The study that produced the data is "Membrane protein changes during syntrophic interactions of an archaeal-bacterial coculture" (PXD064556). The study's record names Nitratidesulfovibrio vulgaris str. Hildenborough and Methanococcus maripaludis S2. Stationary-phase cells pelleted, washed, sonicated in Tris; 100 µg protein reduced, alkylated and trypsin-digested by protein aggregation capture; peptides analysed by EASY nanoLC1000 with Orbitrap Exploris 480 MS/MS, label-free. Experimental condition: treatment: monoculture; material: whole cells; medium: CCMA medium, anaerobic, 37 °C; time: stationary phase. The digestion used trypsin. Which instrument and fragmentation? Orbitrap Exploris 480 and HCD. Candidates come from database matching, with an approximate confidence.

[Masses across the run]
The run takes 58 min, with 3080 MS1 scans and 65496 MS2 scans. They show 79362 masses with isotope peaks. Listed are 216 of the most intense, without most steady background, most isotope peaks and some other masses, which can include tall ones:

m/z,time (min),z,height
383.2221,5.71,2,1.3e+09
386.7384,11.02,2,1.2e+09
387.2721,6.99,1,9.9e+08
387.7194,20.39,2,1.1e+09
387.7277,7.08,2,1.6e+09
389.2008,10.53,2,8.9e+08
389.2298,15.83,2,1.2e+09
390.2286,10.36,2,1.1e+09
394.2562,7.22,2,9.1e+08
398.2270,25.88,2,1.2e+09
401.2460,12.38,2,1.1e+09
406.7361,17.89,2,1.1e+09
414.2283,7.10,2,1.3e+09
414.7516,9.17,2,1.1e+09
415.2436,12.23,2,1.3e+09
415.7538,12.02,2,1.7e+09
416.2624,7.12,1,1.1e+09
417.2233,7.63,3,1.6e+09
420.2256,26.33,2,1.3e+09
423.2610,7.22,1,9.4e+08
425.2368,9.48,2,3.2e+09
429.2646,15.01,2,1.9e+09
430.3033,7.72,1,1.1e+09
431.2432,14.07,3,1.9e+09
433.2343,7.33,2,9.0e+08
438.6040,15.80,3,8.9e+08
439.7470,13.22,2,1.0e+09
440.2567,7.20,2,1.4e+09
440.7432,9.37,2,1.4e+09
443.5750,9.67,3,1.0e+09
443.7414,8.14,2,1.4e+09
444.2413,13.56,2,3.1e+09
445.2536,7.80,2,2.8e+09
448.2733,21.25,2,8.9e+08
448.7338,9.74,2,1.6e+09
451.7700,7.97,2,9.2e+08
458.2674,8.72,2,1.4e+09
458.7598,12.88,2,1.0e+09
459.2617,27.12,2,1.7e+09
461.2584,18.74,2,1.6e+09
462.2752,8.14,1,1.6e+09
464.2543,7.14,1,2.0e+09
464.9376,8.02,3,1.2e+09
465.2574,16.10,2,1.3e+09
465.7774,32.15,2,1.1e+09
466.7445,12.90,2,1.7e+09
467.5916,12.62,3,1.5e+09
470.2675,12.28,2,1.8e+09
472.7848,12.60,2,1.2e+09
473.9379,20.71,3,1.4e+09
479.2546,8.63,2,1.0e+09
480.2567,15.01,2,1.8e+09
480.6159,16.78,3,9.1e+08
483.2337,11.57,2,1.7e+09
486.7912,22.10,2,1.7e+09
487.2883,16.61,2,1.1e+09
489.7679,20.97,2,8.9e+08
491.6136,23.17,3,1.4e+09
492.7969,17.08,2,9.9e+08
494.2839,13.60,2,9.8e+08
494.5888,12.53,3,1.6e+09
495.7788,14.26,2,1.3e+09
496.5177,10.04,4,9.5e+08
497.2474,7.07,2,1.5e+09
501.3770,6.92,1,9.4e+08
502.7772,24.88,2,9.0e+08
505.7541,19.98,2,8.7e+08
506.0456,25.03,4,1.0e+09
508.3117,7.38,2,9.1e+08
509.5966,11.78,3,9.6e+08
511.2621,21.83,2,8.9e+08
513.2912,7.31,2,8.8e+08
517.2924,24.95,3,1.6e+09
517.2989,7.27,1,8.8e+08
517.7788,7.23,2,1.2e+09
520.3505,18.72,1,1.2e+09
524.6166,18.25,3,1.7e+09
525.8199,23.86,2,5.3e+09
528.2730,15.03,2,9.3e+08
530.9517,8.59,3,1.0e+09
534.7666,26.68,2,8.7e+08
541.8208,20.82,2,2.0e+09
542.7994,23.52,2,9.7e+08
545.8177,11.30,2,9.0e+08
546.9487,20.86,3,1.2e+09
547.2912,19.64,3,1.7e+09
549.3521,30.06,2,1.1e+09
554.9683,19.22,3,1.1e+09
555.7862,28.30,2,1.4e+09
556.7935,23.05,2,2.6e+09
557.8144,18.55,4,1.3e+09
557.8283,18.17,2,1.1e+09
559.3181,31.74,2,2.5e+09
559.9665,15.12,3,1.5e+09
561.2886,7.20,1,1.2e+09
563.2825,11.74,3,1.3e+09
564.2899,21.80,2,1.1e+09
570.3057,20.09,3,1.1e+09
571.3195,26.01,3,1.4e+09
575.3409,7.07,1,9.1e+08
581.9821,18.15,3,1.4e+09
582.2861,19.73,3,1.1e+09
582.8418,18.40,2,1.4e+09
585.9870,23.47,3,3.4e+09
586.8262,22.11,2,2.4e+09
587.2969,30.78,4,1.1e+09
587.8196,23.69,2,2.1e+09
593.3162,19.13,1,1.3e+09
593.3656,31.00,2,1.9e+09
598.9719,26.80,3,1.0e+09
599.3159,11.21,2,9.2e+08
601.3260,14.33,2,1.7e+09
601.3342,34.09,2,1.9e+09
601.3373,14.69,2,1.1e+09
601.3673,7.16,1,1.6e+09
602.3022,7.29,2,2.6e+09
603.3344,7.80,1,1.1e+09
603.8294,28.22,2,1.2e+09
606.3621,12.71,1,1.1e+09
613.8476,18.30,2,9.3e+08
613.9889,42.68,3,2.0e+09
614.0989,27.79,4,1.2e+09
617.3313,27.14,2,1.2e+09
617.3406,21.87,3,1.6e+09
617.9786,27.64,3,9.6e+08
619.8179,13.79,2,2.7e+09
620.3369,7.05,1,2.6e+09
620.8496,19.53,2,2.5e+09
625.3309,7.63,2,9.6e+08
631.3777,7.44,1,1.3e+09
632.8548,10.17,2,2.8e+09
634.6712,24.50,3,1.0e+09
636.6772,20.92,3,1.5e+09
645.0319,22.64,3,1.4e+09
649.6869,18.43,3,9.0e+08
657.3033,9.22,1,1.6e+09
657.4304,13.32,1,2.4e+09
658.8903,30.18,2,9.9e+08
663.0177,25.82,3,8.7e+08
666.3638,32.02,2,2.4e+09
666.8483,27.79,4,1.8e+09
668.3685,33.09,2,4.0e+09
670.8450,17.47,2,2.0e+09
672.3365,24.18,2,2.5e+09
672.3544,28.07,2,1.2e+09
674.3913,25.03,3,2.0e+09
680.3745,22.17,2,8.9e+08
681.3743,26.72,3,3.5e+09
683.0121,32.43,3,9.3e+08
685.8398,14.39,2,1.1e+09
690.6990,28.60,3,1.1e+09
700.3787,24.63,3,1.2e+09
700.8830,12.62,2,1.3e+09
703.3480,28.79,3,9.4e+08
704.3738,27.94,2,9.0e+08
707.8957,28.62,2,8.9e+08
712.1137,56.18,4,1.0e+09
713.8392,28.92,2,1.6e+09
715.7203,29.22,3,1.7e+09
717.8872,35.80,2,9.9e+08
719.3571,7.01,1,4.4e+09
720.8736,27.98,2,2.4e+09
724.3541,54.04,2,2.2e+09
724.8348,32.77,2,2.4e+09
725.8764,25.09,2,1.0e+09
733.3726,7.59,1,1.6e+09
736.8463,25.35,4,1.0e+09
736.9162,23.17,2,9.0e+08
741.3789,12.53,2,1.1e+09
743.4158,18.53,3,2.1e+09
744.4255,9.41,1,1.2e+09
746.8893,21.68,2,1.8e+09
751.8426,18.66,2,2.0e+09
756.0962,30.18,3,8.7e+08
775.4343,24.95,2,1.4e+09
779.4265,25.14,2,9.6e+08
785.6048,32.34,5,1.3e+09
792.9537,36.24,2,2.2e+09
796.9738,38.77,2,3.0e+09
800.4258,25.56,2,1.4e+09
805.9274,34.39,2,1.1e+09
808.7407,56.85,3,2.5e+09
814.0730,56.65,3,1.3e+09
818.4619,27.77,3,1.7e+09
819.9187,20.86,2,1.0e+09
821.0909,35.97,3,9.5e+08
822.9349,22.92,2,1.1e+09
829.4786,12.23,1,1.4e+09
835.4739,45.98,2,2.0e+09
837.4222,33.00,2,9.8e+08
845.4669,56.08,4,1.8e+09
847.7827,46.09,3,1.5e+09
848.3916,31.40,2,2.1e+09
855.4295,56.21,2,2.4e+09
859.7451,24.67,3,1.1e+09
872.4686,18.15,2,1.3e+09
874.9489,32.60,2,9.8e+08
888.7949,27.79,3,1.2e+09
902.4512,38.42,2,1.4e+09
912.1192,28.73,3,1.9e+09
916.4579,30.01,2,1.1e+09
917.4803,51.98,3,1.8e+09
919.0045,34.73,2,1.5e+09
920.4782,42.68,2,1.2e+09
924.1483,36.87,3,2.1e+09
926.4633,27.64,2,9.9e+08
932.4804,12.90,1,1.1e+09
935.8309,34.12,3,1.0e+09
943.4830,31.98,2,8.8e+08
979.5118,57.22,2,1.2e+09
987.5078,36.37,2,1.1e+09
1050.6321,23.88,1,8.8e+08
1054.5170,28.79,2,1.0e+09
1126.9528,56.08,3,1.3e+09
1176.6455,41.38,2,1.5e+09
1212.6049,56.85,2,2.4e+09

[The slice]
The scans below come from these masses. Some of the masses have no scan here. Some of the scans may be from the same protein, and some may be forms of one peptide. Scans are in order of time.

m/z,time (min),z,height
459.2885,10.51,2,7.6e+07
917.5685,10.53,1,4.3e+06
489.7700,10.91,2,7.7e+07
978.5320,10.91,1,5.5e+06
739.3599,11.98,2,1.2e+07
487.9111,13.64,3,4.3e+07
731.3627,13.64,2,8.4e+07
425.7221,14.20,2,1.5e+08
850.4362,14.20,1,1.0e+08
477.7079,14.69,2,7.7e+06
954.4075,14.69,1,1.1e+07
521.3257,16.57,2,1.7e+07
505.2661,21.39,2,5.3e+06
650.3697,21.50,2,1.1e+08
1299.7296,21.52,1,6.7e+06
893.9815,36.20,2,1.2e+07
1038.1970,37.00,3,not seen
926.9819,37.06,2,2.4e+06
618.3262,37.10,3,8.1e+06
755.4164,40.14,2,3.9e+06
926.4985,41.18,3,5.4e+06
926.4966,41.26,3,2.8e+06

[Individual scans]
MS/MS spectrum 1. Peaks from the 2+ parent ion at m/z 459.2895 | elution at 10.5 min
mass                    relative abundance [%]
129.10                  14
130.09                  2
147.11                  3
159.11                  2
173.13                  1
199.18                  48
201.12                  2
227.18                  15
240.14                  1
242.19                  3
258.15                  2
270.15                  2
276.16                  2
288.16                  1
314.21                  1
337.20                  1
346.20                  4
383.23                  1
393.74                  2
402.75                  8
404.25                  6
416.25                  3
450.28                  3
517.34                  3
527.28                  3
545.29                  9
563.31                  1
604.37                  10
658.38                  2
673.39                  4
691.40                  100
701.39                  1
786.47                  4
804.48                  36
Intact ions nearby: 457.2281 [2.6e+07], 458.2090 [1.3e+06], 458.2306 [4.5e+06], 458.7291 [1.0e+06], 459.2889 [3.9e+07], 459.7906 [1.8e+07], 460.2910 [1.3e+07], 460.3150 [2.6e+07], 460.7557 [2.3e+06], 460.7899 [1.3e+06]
Sequences that fit:
  ILSSLKEK - firm
Protein: Cell division protein SepF (MMP1643, Q6LWR4)
Assigned peaks:
y1-18 129.10
y1-17 130.09
y1 147.11
internal-LS-28 173.13
a2 199.18
internal-LS 201.12
b2 227.18
internal-LK 242.19
y2-18 258.15
internal-LSS-18 270.15
y2 276.16
internal-LSS 288.16
b3 314.21
y6-18^2 337.20
y6^2 346.20
b4-18 383.23
y7-18^2 393.74
y7^2 402.75
y3 404.25
internal-SSLK 416.25
p-18^2 450.28
y4 517.34
y5 604.37
y6-18 673.39
y6 691.40
y7-18 786.47
y7 804.48

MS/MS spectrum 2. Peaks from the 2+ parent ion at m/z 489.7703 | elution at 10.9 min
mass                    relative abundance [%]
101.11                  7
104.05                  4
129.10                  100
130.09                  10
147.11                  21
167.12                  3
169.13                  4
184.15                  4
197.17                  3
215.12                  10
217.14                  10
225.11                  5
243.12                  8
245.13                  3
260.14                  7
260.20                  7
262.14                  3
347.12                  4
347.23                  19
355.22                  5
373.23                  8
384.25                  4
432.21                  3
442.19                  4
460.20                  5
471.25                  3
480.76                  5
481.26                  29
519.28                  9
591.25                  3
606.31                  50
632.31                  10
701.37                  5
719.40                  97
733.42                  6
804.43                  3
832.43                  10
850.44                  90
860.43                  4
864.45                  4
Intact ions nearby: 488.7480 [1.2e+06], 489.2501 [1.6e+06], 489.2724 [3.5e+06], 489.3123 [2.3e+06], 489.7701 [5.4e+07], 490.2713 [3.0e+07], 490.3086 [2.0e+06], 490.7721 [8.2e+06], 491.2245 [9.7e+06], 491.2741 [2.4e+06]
Sequences that fit:
  KMISGDSLK - firm
Protein: Cell division protein SepF (MMP1643, Q6LWR4)
Assigned peaks:
a1 101.11
Imm-M 104.05
y1-18 129.10
y1-17 130.09
y1 147.11
internal-MI-28 217.14
b2-17 243.12
internal-MI 245.13
b2 260.14
y2 260.20
internal-SGDS 347.12
y3 347.23
b3-18 355.22
b3 373.23
p-18^2 480.76
p-17^2 481.26
y5 519.28
y6 606.31
b6 632.31
y7 719.40
a8 804.43
b8 832.43
y8 850.44

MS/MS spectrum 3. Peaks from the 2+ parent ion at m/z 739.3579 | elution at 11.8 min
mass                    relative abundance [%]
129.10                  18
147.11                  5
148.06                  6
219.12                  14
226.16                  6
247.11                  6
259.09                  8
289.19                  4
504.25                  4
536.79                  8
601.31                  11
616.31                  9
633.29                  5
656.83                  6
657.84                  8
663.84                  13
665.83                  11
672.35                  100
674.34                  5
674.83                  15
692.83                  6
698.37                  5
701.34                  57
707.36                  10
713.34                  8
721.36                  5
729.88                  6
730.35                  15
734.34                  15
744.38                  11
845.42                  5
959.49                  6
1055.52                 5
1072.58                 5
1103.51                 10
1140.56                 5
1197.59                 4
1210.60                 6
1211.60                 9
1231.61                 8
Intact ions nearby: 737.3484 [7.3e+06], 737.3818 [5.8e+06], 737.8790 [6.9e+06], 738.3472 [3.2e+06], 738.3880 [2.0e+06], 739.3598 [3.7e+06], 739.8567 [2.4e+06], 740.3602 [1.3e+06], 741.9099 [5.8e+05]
Sequences that fit:
  M(+15.99)VKEETPKIEEE - firm
Protein: Cell division protein SepF (MMP1643, Q6LWR4)
Assigned peaks:
y1 148.06
a2 219.12
b2 247.11
y2-18 259.09
b4 504.25
b9^2 536.79
b10^2 601.31
y10^2 616.31
b5 633.29
b11-18^2 656.83
b11^2 665.83
p-64^2 707.36
p-18^2 730.35
b6 734.34
y6 744.38
y7 845.42
b8 959.49
b9 1072.58
y9 1103.51
y10 1231.61

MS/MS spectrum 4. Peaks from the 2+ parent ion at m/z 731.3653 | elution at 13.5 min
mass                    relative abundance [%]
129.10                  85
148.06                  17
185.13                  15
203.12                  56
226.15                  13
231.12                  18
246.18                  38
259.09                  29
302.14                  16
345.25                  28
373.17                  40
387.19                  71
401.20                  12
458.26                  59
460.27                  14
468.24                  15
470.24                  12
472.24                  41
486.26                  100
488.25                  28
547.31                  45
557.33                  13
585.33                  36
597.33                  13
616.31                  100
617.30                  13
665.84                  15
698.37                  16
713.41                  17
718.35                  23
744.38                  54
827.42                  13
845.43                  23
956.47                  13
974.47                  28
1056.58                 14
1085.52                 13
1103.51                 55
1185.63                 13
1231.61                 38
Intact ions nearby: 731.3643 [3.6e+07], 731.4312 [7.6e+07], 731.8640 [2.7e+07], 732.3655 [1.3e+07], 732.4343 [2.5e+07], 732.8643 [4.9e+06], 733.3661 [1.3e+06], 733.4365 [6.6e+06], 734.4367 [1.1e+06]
Against scan 3, this peptide measures about 15.99 Da lighter. Shared peaks include that scan's y1, y6, y7, y9, y10 and y10^2. Shifted by that mass: that scan's b5 to 617.30, b6 to 718.35, b9 to 1056.58.
Sequences that fit:
  MVKEETPKIEEE - firm
Protein: Cell division protein SepF (MMP1643, Q6LWR4)
Assigned peaks:
y1 148.06
a2 203.12
internal-PK 226.15
b2 231.12
y2-18 259.09
internal-KEE 387.19
b4-18 470.24
internal-VKEE 486.26
b4 488.25
internal-PKIEE 597.33
y10^2 616.31
b5 617.30
y11^2 665.84
b6 718.35
y6 744.38
y7-18 827.42
y7 845.43
y8 974.47
b9 1056.58
y9 1103.51
b10 1185.63
y10 1231.61

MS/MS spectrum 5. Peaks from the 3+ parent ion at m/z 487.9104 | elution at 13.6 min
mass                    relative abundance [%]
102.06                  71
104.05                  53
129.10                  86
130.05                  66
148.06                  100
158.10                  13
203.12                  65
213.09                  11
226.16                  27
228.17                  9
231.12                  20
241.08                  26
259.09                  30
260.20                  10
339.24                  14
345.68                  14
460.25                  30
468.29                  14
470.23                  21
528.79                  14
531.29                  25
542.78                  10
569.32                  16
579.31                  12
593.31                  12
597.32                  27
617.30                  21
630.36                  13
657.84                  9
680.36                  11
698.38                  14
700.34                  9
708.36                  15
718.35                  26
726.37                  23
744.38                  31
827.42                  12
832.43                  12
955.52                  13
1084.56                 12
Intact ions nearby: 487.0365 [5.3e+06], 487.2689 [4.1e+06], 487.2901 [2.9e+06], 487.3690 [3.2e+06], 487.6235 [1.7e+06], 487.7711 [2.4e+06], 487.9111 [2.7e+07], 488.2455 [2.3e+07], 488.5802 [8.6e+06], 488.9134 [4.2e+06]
The same neutral mass as scan 4, at another charge and at about the same time. Shared peaks include that scan's b2, b5, b6, y1 and y6.
Sequences that fit:
  MVKEETPKIEEE - firm
Protein: Cell division protein SepF (MMP1643, Q6LWR4)
Assigned peaks:
Imm-E 102.06
Imm-M 104.05
y1-18 130.05
y1 148.06
a2 203.12
internal-PK 226.16
b2 231.12
y2-18 259.09
internal-PKI 339.24
b9^2 528.79
b10^2 593.31
internal-PKIEE 597.32
b5 617.30
b11^2 657.84
b6-18 700.34
b6 718.35
y6-18 726.37
y6 744.38
y7-18 827.42

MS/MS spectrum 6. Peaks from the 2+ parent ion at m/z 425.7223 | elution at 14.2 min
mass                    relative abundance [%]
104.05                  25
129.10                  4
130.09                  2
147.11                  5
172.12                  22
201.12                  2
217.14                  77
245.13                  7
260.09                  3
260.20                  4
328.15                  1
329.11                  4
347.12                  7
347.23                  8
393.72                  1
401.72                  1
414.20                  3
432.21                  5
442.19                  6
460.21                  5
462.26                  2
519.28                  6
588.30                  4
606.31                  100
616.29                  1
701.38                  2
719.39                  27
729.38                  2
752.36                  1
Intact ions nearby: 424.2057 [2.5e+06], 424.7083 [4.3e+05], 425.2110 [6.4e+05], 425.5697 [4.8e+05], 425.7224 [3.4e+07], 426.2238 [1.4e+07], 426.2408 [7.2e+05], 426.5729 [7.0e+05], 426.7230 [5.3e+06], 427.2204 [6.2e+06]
Against scan 2, the neutral mass is about 128.10 Da lighter. The peaks in common include scan 2's y1, y2, y3, y5, y6 and y7. Shifted by that mass: scan 2's b3 to 245.13 (b2 here).
Sequences that fit:
  MISGDSLK - firm
Protein: Cell division protein SepF (MMP1643, Q6LWR4)
Assigned peaks:
Imm-M 104.05
y1-18 129.10
y1-17 130.09
y1 147.11
internal-IS 201.12
a2 217.14
b2 245.13
internal-SGD 260.09
y2 260.20
internal-SGDS 347.12
y3 347.23
y4 462.26
y5 519.28
y6-18 588.30
y6 606.31
y7-18 701.38
y7 719.39

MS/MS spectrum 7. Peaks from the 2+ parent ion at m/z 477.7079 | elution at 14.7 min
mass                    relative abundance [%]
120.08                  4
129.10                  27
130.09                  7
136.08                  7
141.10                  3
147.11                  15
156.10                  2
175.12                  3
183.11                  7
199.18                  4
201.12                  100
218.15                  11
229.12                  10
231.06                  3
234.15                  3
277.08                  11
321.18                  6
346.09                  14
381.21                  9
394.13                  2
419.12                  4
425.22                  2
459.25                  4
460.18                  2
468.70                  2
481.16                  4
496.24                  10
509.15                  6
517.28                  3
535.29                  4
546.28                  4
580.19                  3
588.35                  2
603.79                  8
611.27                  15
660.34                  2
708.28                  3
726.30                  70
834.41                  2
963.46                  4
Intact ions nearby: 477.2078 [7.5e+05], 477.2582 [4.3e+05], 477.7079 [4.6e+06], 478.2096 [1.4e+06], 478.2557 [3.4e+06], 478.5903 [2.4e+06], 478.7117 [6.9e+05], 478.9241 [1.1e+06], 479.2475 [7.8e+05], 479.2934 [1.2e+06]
Sequences that fit:
  DLDDDYAK - good
  DIDDDYAK - speculative
The I/L forms fit the peaks equally well.
Protein: Cell division protein SepF (MMP1643, Q6LWR4)
Assigned peaks, assuming the first:
y1-18 129.10
y1-17 130.09
Imm-Y 136.08
y1 147.11
a2 201.12
y2 218.15
b2 229.12
internal-DD 231.06
internal-DDD 346.09
y3 381.21
internal-DDY 394.13
p-18^2 468.70
y4 496.24
internal-DDDY 509.15
y5 611.27
y6-18 708.28
y6 726.30

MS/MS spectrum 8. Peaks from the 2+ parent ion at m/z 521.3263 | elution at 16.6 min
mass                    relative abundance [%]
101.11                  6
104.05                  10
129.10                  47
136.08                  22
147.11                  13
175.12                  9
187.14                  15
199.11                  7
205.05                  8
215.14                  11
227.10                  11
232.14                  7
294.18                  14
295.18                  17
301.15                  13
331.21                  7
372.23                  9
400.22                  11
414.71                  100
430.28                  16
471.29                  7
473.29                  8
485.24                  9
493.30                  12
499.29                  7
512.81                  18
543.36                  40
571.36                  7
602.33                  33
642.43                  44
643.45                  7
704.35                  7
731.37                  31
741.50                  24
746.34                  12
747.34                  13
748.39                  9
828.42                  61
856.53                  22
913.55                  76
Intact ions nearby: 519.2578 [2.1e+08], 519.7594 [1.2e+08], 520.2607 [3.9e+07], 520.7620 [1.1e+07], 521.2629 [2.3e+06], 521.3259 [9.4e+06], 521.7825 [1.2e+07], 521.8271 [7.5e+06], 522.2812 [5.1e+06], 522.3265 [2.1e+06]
Sequences that fit:
  KGDVVLVVGR - firm
Protein: OB domain-containing protein (MMP0120, Q6M0Z8)
Assigned peaks:
a1 101.11
y1 175.12
y2 232.14
b3 301.15
y3 331.21
a4 372.23
b4 400.22
y4 430.28
a5 471.29
b5 499.29
p-17^2 512.81
y5 543.36
y6 642.43
y7 741.50
y8 856.53
y9 913.55
Another precursor seems to contribute: LTPEELQGR (2+), giving b2 215.14, y4 473.29, y5 602.33, y6 731.37, y7 828.42

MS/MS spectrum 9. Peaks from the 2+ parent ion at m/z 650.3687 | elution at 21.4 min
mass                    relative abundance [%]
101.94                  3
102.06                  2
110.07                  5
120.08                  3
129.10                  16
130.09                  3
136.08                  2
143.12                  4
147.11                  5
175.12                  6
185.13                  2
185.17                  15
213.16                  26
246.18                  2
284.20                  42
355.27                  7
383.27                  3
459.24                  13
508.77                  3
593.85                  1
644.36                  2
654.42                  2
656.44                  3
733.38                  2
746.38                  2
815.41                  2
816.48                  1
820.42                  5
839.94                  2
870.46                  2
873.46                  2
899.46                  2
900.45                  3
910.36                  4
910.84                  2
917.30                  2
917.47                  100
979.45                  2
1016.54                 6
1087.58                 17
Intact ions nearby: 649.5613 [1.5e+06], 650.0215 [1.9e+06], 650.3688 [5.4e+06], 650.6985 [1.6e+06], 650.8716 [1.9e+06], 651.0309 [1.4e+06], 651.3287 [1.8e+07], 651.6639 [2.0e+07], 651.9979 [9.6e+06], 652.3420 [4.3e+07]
Sequences that fit:
  VLAVPSNTTIER - firm
Protein: Cell division protein SepF (MMP1643, Q6LWR4)
Assigned peaks:
Imm-E 102.06
y1 175.12
a2 185.17
b2 213.16
b3 284.20
a4 355.27
b4 383.27
y8^2 459.24
y9^2 508.77
y6 733.38
y7 820.42
y8-18 899.46
y8-17 900.45
y8 917.47
y9 1016.54
y10 1087.58

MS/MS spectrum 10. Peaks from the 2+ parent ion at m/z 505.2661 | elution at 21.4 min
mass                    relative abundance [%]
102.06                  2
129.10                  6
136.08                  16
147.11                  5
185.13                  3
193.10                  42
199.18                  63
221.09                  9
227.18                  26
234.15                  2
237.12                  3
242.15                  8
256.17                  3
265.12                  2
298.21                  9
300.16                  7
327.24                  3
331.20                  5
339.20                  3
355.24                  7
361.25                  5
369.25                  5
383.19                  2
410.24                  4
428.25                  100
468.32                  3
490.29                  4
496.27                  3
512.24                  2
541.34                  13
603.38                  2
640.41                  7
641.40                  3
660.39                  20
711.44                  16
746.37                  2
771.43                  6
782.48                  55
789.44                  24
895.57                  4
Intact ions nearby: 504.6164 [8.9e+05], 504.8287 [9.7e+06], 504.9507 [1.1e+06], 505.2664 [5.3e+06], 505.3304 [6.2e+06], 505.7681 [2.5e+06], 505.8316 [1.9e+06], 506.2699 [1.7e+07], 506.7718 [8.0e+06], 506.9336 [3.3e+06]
Sequences that fit:
  GYEGLETIK - firm
Protein: Cell division protein SepF (MMP1643, Q6LWR4)
Assigned peaks:
Imm-E 102.06
y1-18 129.10
Imm-Y 136.08
y1 147.11
a2 193.10
b2 221.09
internal-EGL 300.16
y3 361.25
y4 490.29
y5 603.38
y6 660.39
y7-18 771.43
y7 789.44
Another precursor seems to contribute: IIAAVIPPSK (2+), giving b2 227.18, y2 234.15, b3 298.21, y3 331.20, b4 369.25, y4 428.25, b5 468.32, y5 541.34, y6 640.41, y7 711.44, y8 782.48, y9 895.57

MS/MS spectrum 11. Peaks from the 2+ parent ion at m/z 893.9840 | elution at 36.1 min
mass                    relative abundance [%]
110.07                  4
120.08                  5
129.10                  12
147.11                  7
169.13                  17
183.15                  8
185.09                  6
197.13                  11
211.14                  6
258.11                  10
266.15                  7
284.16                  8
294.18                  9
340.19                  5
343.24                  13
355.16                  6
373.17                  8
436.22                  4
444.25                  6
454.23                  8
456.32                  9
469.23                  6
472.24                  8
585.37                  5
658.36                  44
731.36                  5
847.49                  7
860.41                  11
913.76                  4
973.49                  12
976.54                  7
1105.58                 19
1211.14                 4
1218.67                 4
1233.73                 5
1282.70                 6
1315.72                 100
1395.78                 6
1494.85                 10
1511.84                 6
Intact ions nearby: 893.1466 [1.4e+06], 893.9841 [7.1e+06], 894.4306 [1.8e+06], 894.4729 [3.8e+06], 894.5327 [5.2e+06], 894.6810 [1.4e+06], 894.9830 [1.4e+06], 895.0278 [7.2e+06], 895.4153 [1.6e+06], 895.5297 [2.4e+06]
Sequences that fit:
  TSSPVPIEEYVELPVK - firm
Protein: Cell division protein SepF (MMP1643, Q6LWR4)
Assigned peaks:
y1-18 129.10
y1 147.11
internal-PV-28 169.13
internal-PI-28 183.15
internal-SP 185.09
internal-PV 197.13
internal-PI 211.14
b3-18 258.11
internal-SPV-18 266.15
internal-SPV 284.16
internal-PIE 340.19
y3 343.24
b4-18 355.16
b4 373.17
a5 444.25
b5-18 454.23
y4 456.32
internal-PIEE 469.23
b5 472.24
y5 585.37
y11^2 658.36
internal-PIEEYV 731.36
y7 847.49
y8 976.54
y9 1105.58
y10 1218.67
y11 1315.72
y13 1511.84
Another precursor seems to contribute: ALEQLVLTREELVFK (2+), giving y2 294.18, y10 1233.73, b11 1282.70, b12 1395.78, b13 1494.85

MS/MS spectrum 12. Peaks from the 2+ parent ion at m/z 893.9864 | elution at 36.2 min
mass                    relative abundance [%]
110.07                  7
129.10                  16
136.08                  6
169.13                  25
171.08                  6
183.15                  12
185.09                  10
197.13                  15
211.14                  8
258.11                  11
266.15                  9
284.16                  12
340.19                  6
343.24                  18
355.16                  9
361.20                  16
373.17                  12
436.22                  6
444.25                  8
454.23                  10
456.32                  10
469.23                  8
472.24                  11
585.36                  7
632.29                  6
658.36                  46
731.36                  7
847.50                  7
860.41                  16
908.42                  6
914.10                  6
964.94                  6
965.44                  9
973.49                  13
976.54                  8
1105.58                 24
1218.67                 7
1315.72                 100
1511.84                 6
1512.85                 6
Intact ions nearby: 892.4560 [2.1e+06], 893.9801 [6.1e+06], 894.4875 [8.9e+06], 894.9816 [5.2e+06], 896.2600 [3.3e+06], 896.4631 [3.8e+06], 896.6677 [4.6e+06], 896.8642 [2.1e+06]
Same precursor as scan 11 and at about the same time. Recurring here: that scan's y5, y7, y8, y9, y10, y11, y11^2 and y13.
Sequences that fit:
  TSSPVPIEEYVELPVK - firm
Protein: Cell division protein SepF (MMP1643, Q6LWR4)
Assigned peaks:
y1-18 129.10
Imm-Y 136.08
internal-PV-28 169.13
b2-18 171.08
internal-PI-28 183.15
internal-SP 185.09
internal-PV 197.13
internal-PI 211.14
b3-18 258.11
internal-SPV-18 266.15
internal-SPV 284.16
internal-PIE 340.19
y3 343.24
b4-18 355.16
b4 373.17
a5 444.25
b5-18 454.23
y4 456.32
internal-PIEE 469.23
b5 472.24
y5 585.36
internal-PIEEY 632.29
y11^2 658.36
internal-PIEEYV 731.36
y7 847.50
y8 976.54
y9 1105.58
y10 1218.67
y11 1315.72
y13 1511.84
y13 M+1 1512.85

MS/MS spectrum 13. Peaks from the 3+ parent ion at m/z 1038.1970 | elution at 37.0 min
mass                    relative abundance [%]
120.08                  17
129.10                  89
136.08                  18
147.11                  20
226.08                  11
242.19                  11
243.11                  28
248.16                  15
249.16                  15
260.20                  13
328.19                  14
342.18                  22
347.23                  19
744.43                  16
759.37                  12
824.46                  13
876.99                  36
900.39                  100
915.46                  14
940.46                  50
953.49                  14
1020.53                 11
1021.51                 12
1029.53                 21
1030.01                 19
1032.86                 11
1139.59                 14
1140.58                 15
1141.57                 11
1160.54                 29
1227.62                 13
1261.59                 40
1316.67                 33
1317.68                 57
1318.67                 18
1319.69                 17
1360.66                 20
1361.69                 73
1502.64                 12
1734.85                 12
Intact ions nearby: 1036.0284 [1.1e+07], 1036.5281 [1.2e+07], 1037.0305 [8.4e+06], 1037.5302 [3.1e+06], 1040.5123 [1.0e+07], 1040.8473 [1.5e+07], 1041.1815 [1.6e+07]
Sequences that fit:
  KIPINEITSGEFVETEGQWESNYIVTK selected as M+1 - good
Protein: OB domain-containing protein (MMP0120, Q6M0Z8)
Assigned peaks:
Imm-F 120.08
y1-18 129.10
Imm-Y 136.08
y1 147.11
b2 242.19
y2 248.16
y3 347.23
y7 824.46
y8 953.49
y9 1139.59
y9 M+1 1140.58

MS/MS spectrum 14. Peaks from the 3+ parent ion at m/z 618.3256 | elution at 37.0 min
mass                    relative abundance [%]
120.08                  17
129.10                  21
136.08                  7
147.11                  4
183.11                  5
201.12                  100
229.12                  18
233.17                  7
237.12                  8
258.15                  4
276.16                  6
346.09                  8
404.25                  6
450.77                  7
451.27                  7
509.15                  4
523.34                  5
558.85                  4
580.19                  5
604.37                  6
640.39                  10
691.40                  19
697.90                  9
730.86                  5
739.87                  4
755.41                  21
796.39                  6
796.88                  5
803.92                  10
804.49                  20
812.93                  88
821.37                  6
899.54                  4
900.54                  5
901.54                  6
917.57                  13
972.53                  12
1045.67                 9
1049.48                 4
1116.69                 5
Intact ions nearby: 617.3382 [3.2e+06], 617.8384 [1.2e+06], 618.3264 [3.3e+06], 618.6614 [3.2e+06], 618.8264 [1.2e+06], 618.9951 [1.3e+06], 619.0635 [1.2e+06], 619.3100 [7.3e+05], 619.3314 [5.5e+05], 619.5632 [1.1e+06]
Against scan 7, the neutral mass is about 898.55 Da heavier. Shared peaks include scan 7's b2 and y1. Shifted by that mass: scan 7's y2 to 1116.69 (y10 here).
Sequences that fit:
  DLDDDYAKILSSLKEK - firm
Protein: Cell division protein SepF (MMP1643, Q6LWR4)
Assigned peaks:
y1-18 129.10
Imm-Y 136.08
y1 147.11
a2 201.12
b2 229.12
y2-18 258.15
y2 276.16
internal-DDD 346.09
y3 404.25
y8-17^2 450.77
y8-17^2 M+1 451.27
internal-DDDY 509.15
y9^2 523.34
y10^2 558.85
y5 604.37
y11^2 640.39
y6 691.40
y12^2 697.90
y13^2 755.41
y14-18^2 803.92
y7 804.49
y14^2 812.93
y8-17 900.54
y8 917.57
y9 1045.67
b9 1049.48
y10 1116.69

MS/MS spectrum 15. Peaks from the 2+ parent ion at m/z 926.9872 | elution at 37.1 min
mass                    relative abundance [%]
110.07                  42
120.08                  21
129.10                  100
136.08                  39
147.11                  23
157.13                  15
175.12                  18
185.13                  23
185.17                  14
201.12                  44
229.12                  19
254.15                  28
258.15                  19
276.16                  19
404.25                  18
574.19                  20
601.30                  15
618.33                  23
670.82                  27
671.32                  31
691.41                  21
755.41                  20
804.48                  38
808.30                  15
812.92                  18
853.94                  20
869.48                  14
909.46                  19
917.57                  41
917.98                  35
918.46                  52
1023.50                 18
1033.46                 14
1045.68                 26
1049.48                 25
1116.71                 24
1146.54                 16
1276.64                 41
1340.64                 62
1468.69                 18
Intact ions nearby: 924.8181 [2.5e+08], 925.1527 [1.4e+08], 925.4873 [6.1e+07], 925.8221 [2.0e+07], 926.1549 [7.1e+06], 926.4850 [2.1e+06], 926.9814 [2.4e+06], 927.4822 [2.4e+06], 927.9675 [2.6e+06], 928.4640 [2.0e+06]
Same neutral mass as scan 14, at another charge and at about the same time. Shared peaks include that scan's y3, y6, y7, y8, y9, y10, y13^2 and y14^2.
Sequences that fit:
  DLDDDYAKILSSLKEK - firm
Protein: Cell division protein SepF (MMP1643, Q6LWR4)
Assigned peaks:
y1-18 129.10
Imm-Y 136.08
y1 147.11
a2 201.12
b2 229.12
y2-18 258.15
y2 276.16
y3 404.25
b5 574.19
y6 691.41
y13^2 755.41
y7 804.48
b7 808.30
y14^2 812.92
b15^2 853.94
y15^2 869.48
y8 917.57
p-18^2 917.98
p-17^2 918.46
y9 1045.68
b9 1049.48
y10 1116.71

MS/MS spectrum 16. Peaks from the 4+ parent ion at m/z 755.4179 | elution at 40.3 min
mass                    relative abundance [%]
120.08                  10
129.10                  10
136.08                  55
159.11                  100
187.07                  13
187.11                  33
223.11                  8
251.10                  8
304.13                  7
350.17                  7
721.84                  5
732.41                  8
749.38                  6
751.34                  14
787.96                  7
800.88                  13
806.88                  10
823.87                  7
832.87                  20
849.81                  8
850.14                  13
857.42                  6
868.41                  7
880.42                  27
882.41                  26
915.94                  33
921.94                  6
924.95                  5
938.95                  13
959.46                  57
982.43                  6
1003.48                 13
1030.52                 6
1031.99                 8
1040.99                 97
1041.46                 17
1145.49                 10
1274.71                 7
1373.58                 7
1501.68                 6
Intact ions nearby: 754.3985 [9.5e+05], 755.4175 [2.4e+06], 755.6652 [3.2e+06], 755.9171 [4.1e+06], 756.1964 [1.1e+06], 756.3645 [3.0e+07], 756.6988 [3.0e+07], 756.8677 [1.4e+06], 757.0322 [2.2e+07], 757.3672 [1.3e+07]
Sequences that fit:
  TSSPVPIEEYVELPVKGYEGLETIKIK - tentative
Protein: Cell division protein SepF (MMP1643, Q6LWR4), if the peptide is right
Assigned peaks:
y1-18 129.10
Imm-Y 136.08
y14^2 787.96
y22^3 849.81
y22^3 M+1 850.14

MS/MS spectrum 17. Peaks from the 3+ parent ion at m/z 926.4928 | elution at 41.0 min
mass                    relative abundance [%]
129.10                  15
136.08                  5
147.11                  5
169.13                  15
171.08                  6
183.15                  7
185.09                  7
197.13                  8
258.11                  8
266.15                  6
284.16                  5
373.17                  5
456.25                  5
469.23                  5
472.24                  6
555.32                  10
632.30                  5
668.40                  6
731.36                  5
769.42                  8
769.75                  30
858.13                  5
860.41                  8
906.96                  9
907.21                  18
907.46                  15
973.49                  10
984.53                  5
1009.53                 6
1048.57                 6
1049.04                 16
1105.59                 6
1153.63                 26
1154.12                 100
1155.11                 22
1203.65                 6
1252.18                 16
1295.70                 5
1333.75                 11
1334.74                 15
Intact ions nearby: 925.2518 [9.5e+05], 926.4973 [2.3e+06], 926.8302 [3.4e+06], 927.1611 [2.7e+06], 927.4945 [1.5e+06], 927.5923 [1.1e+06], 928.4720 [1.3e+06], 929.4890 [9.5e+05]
Against scan 12, the neutral mass is about 990.50 Da heavier. The peaks in common include that scan's b4 and b5. Shifted by that mass, divided by the ion's charge: scan 12's y3 to 1333.75 (y12 here), y11^2 to 1153.63 (y20^2 here).
Sequences that fit:
  TSSPVPIEEYVELPVKGYEGLETIK - tentative
Protein: Cell division protein SepF (MMP1643, Q6LWR4), if the peptide is right
Assigned peaks:
y1-18 129.10
Imm-Y 136.08
y1 147.11
b2-18 171.08
b3-18 258.11
b4 373.17
b5 472.24
y9 1009.53
y20^2 1153.63
y12 1333.75
y12 M+1 1334.74

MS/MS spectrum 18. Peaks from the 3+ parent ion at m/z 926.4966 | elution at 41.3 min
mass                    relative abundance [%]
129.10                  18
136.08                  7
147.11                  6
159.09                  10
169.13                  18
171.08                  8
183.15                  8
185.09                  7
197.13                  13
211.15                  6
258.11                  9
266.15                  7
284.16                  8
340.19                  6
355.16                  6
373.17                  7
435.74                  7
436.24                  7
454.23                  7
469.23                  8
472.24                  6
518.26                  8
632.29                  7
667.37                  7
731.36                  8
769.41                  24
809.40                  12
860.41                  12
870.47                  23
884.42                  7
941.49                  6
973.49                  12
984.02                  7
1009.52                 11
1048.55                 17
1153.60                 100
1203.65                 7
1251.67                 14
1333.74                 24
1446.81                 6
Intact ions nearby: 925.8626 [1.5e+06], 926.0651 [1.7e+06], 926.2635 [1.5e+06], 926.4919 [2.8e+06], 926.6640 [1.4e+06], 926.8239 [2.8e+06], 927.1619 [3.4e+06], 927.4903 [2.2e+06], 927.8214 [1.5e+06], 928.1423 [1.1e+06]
Relative to scan 12, this peptide measures about 990.51 Da heavier. The peaks in common include that scan's b4 and b5. Shifted by that mass, divided by the ion's charge: that scan's y3 to 1333.74 (y12 here), y4 to 1446.81 (y13 here), y11^2 to 1153.60 (y20^2 here).
Sequences that fit:
  TSSPVPIEEYVELPVKGYEGLETIK - good
Protein: Cell division protein SepF (MMP1643, Q6LWR4)
Assigned peaks:
y1-18 129.10
Imm-Y 136.08
y1 147.11
internal-PV-28 169.13
b2-18 171.08
internal-PI-28 183.15
internal-SP 185.09
internal-PV 197.13
internal-PI 211.15
b3-18 258.11
internal-SPV-18 266.15
internal-SPV 284.16
internal-PIE 340.19
b4-18 355.16
b4 373.17
b5-18 454.23
internal-PIEE 469.23
b5 472.24
internal-PIEEY 632.29
y12^2 667.37
internal-PIEEYV 731.36
y17^2 984.02
y9 1009.52
y18^2 1048.55
y20^2 1153.60
y22^2 1251.67
y12 1333.74
y13 1446.81

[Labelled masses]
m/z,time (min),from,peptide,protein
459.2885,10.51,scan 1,ILSSLKEK,Cell division protein SepF (Q6LWR4)
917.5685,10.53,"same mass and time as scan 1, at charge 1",ILSSLKEK,Cell division protein SepF (Q6LWR4)
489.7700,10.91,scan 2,KMISGDSLK,Cell division protein SepF (Q6LWR4)
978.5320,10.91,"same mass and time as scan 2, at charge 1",KMISGDSLK,Cell division protein SepF (Q6LWR4)
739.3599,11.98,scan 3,M(+15.99)VKEETPKIEEE,Cell division protein SepF (Q6LWR4)
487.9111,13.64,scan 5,MVKEETPKIEEE,Cell division protein SepF (Q6LWR4)
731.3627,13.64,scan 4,MVKEETPKIEEE,Cell division protein SepF (Q6LWR4)
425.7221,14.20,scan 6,MISGDSLK,Cell division protein SepF (Q6LWR4)
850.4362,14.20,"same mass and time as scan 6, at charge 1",MISGDSLK,Cell division protein SepF (Q6LWR4)
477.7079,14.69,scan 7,DLDDDYAK,Cell division protein SepF (Q6LWR4)
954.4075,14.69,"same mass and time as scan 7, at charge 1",DLDDDYAK,Cell division protein SepF (Q6LWR4)
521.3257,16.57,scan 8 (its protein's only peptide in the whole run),KGDVVLVVGR,OB domain-containing protein (Q6M0Z8) (rests on one peptide)
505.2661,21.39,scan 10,GYEGLETIK,Cell division protein SepF (Q6LWR4)
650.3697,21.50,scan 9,VLAVPSNTTIER,Cell division protein SepF (Q6LWR4)
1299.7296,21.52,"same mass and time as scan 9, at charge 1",VLAVPSNTTIER,Cell division protein SepF (Q6LWR4)
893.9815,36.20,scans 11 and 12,TSSPVPIEEYVELPVK,Cell division protein SepF (Q6LWR4)
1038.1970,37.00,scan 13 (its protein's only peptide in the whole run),KIPINEITSGEFVETEGQWESNYIVTK selected as M+1,OB domain-containing protein (Q6M0Z8) (rests on one peptide)
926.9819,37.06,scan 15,DLDDDYAKILSSLKEK,Cell division protein SepF (Q6LWR4)
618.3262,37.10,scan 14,DLDDDYAKILSSLKEK,Cell division protein SepF (Q6LWR4)
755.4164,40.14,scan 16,TSSPVPIEEYVELPVKGYEGLETIKIK (uncertain),"Cell division protein SepF (Q6LWR4), if the peptide is right"
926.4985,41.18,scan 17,TSSPVPIEEYVELPVKGYEGLETIK (uncertain),"Cell division protein SepF (Q6LWR4), if the peptide is right"
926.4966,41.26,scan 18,TSSPVPIEEYVELPVKGYEGLETIK,Cell division protein SepF (Q6LWR4)

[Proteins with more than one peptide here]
- Scans 1, 2, 3, 4, 5, 6, 7, 9, 10, 11, 12, 14, 15 and 18: 10 peptides of Cell division protein SepF (MMP1643, Q6LWR4). These scans cover residues 7-40, 75-90 and 106-129 of its 129 residues. Scans 16 and 17 may belong here too.
- Scans 8 and 13: 2 peptides of OB domain-containing protein (MMP0120, Q6M0Z8). These scans cover residues 7-33 and 87-96 of its 128 residues.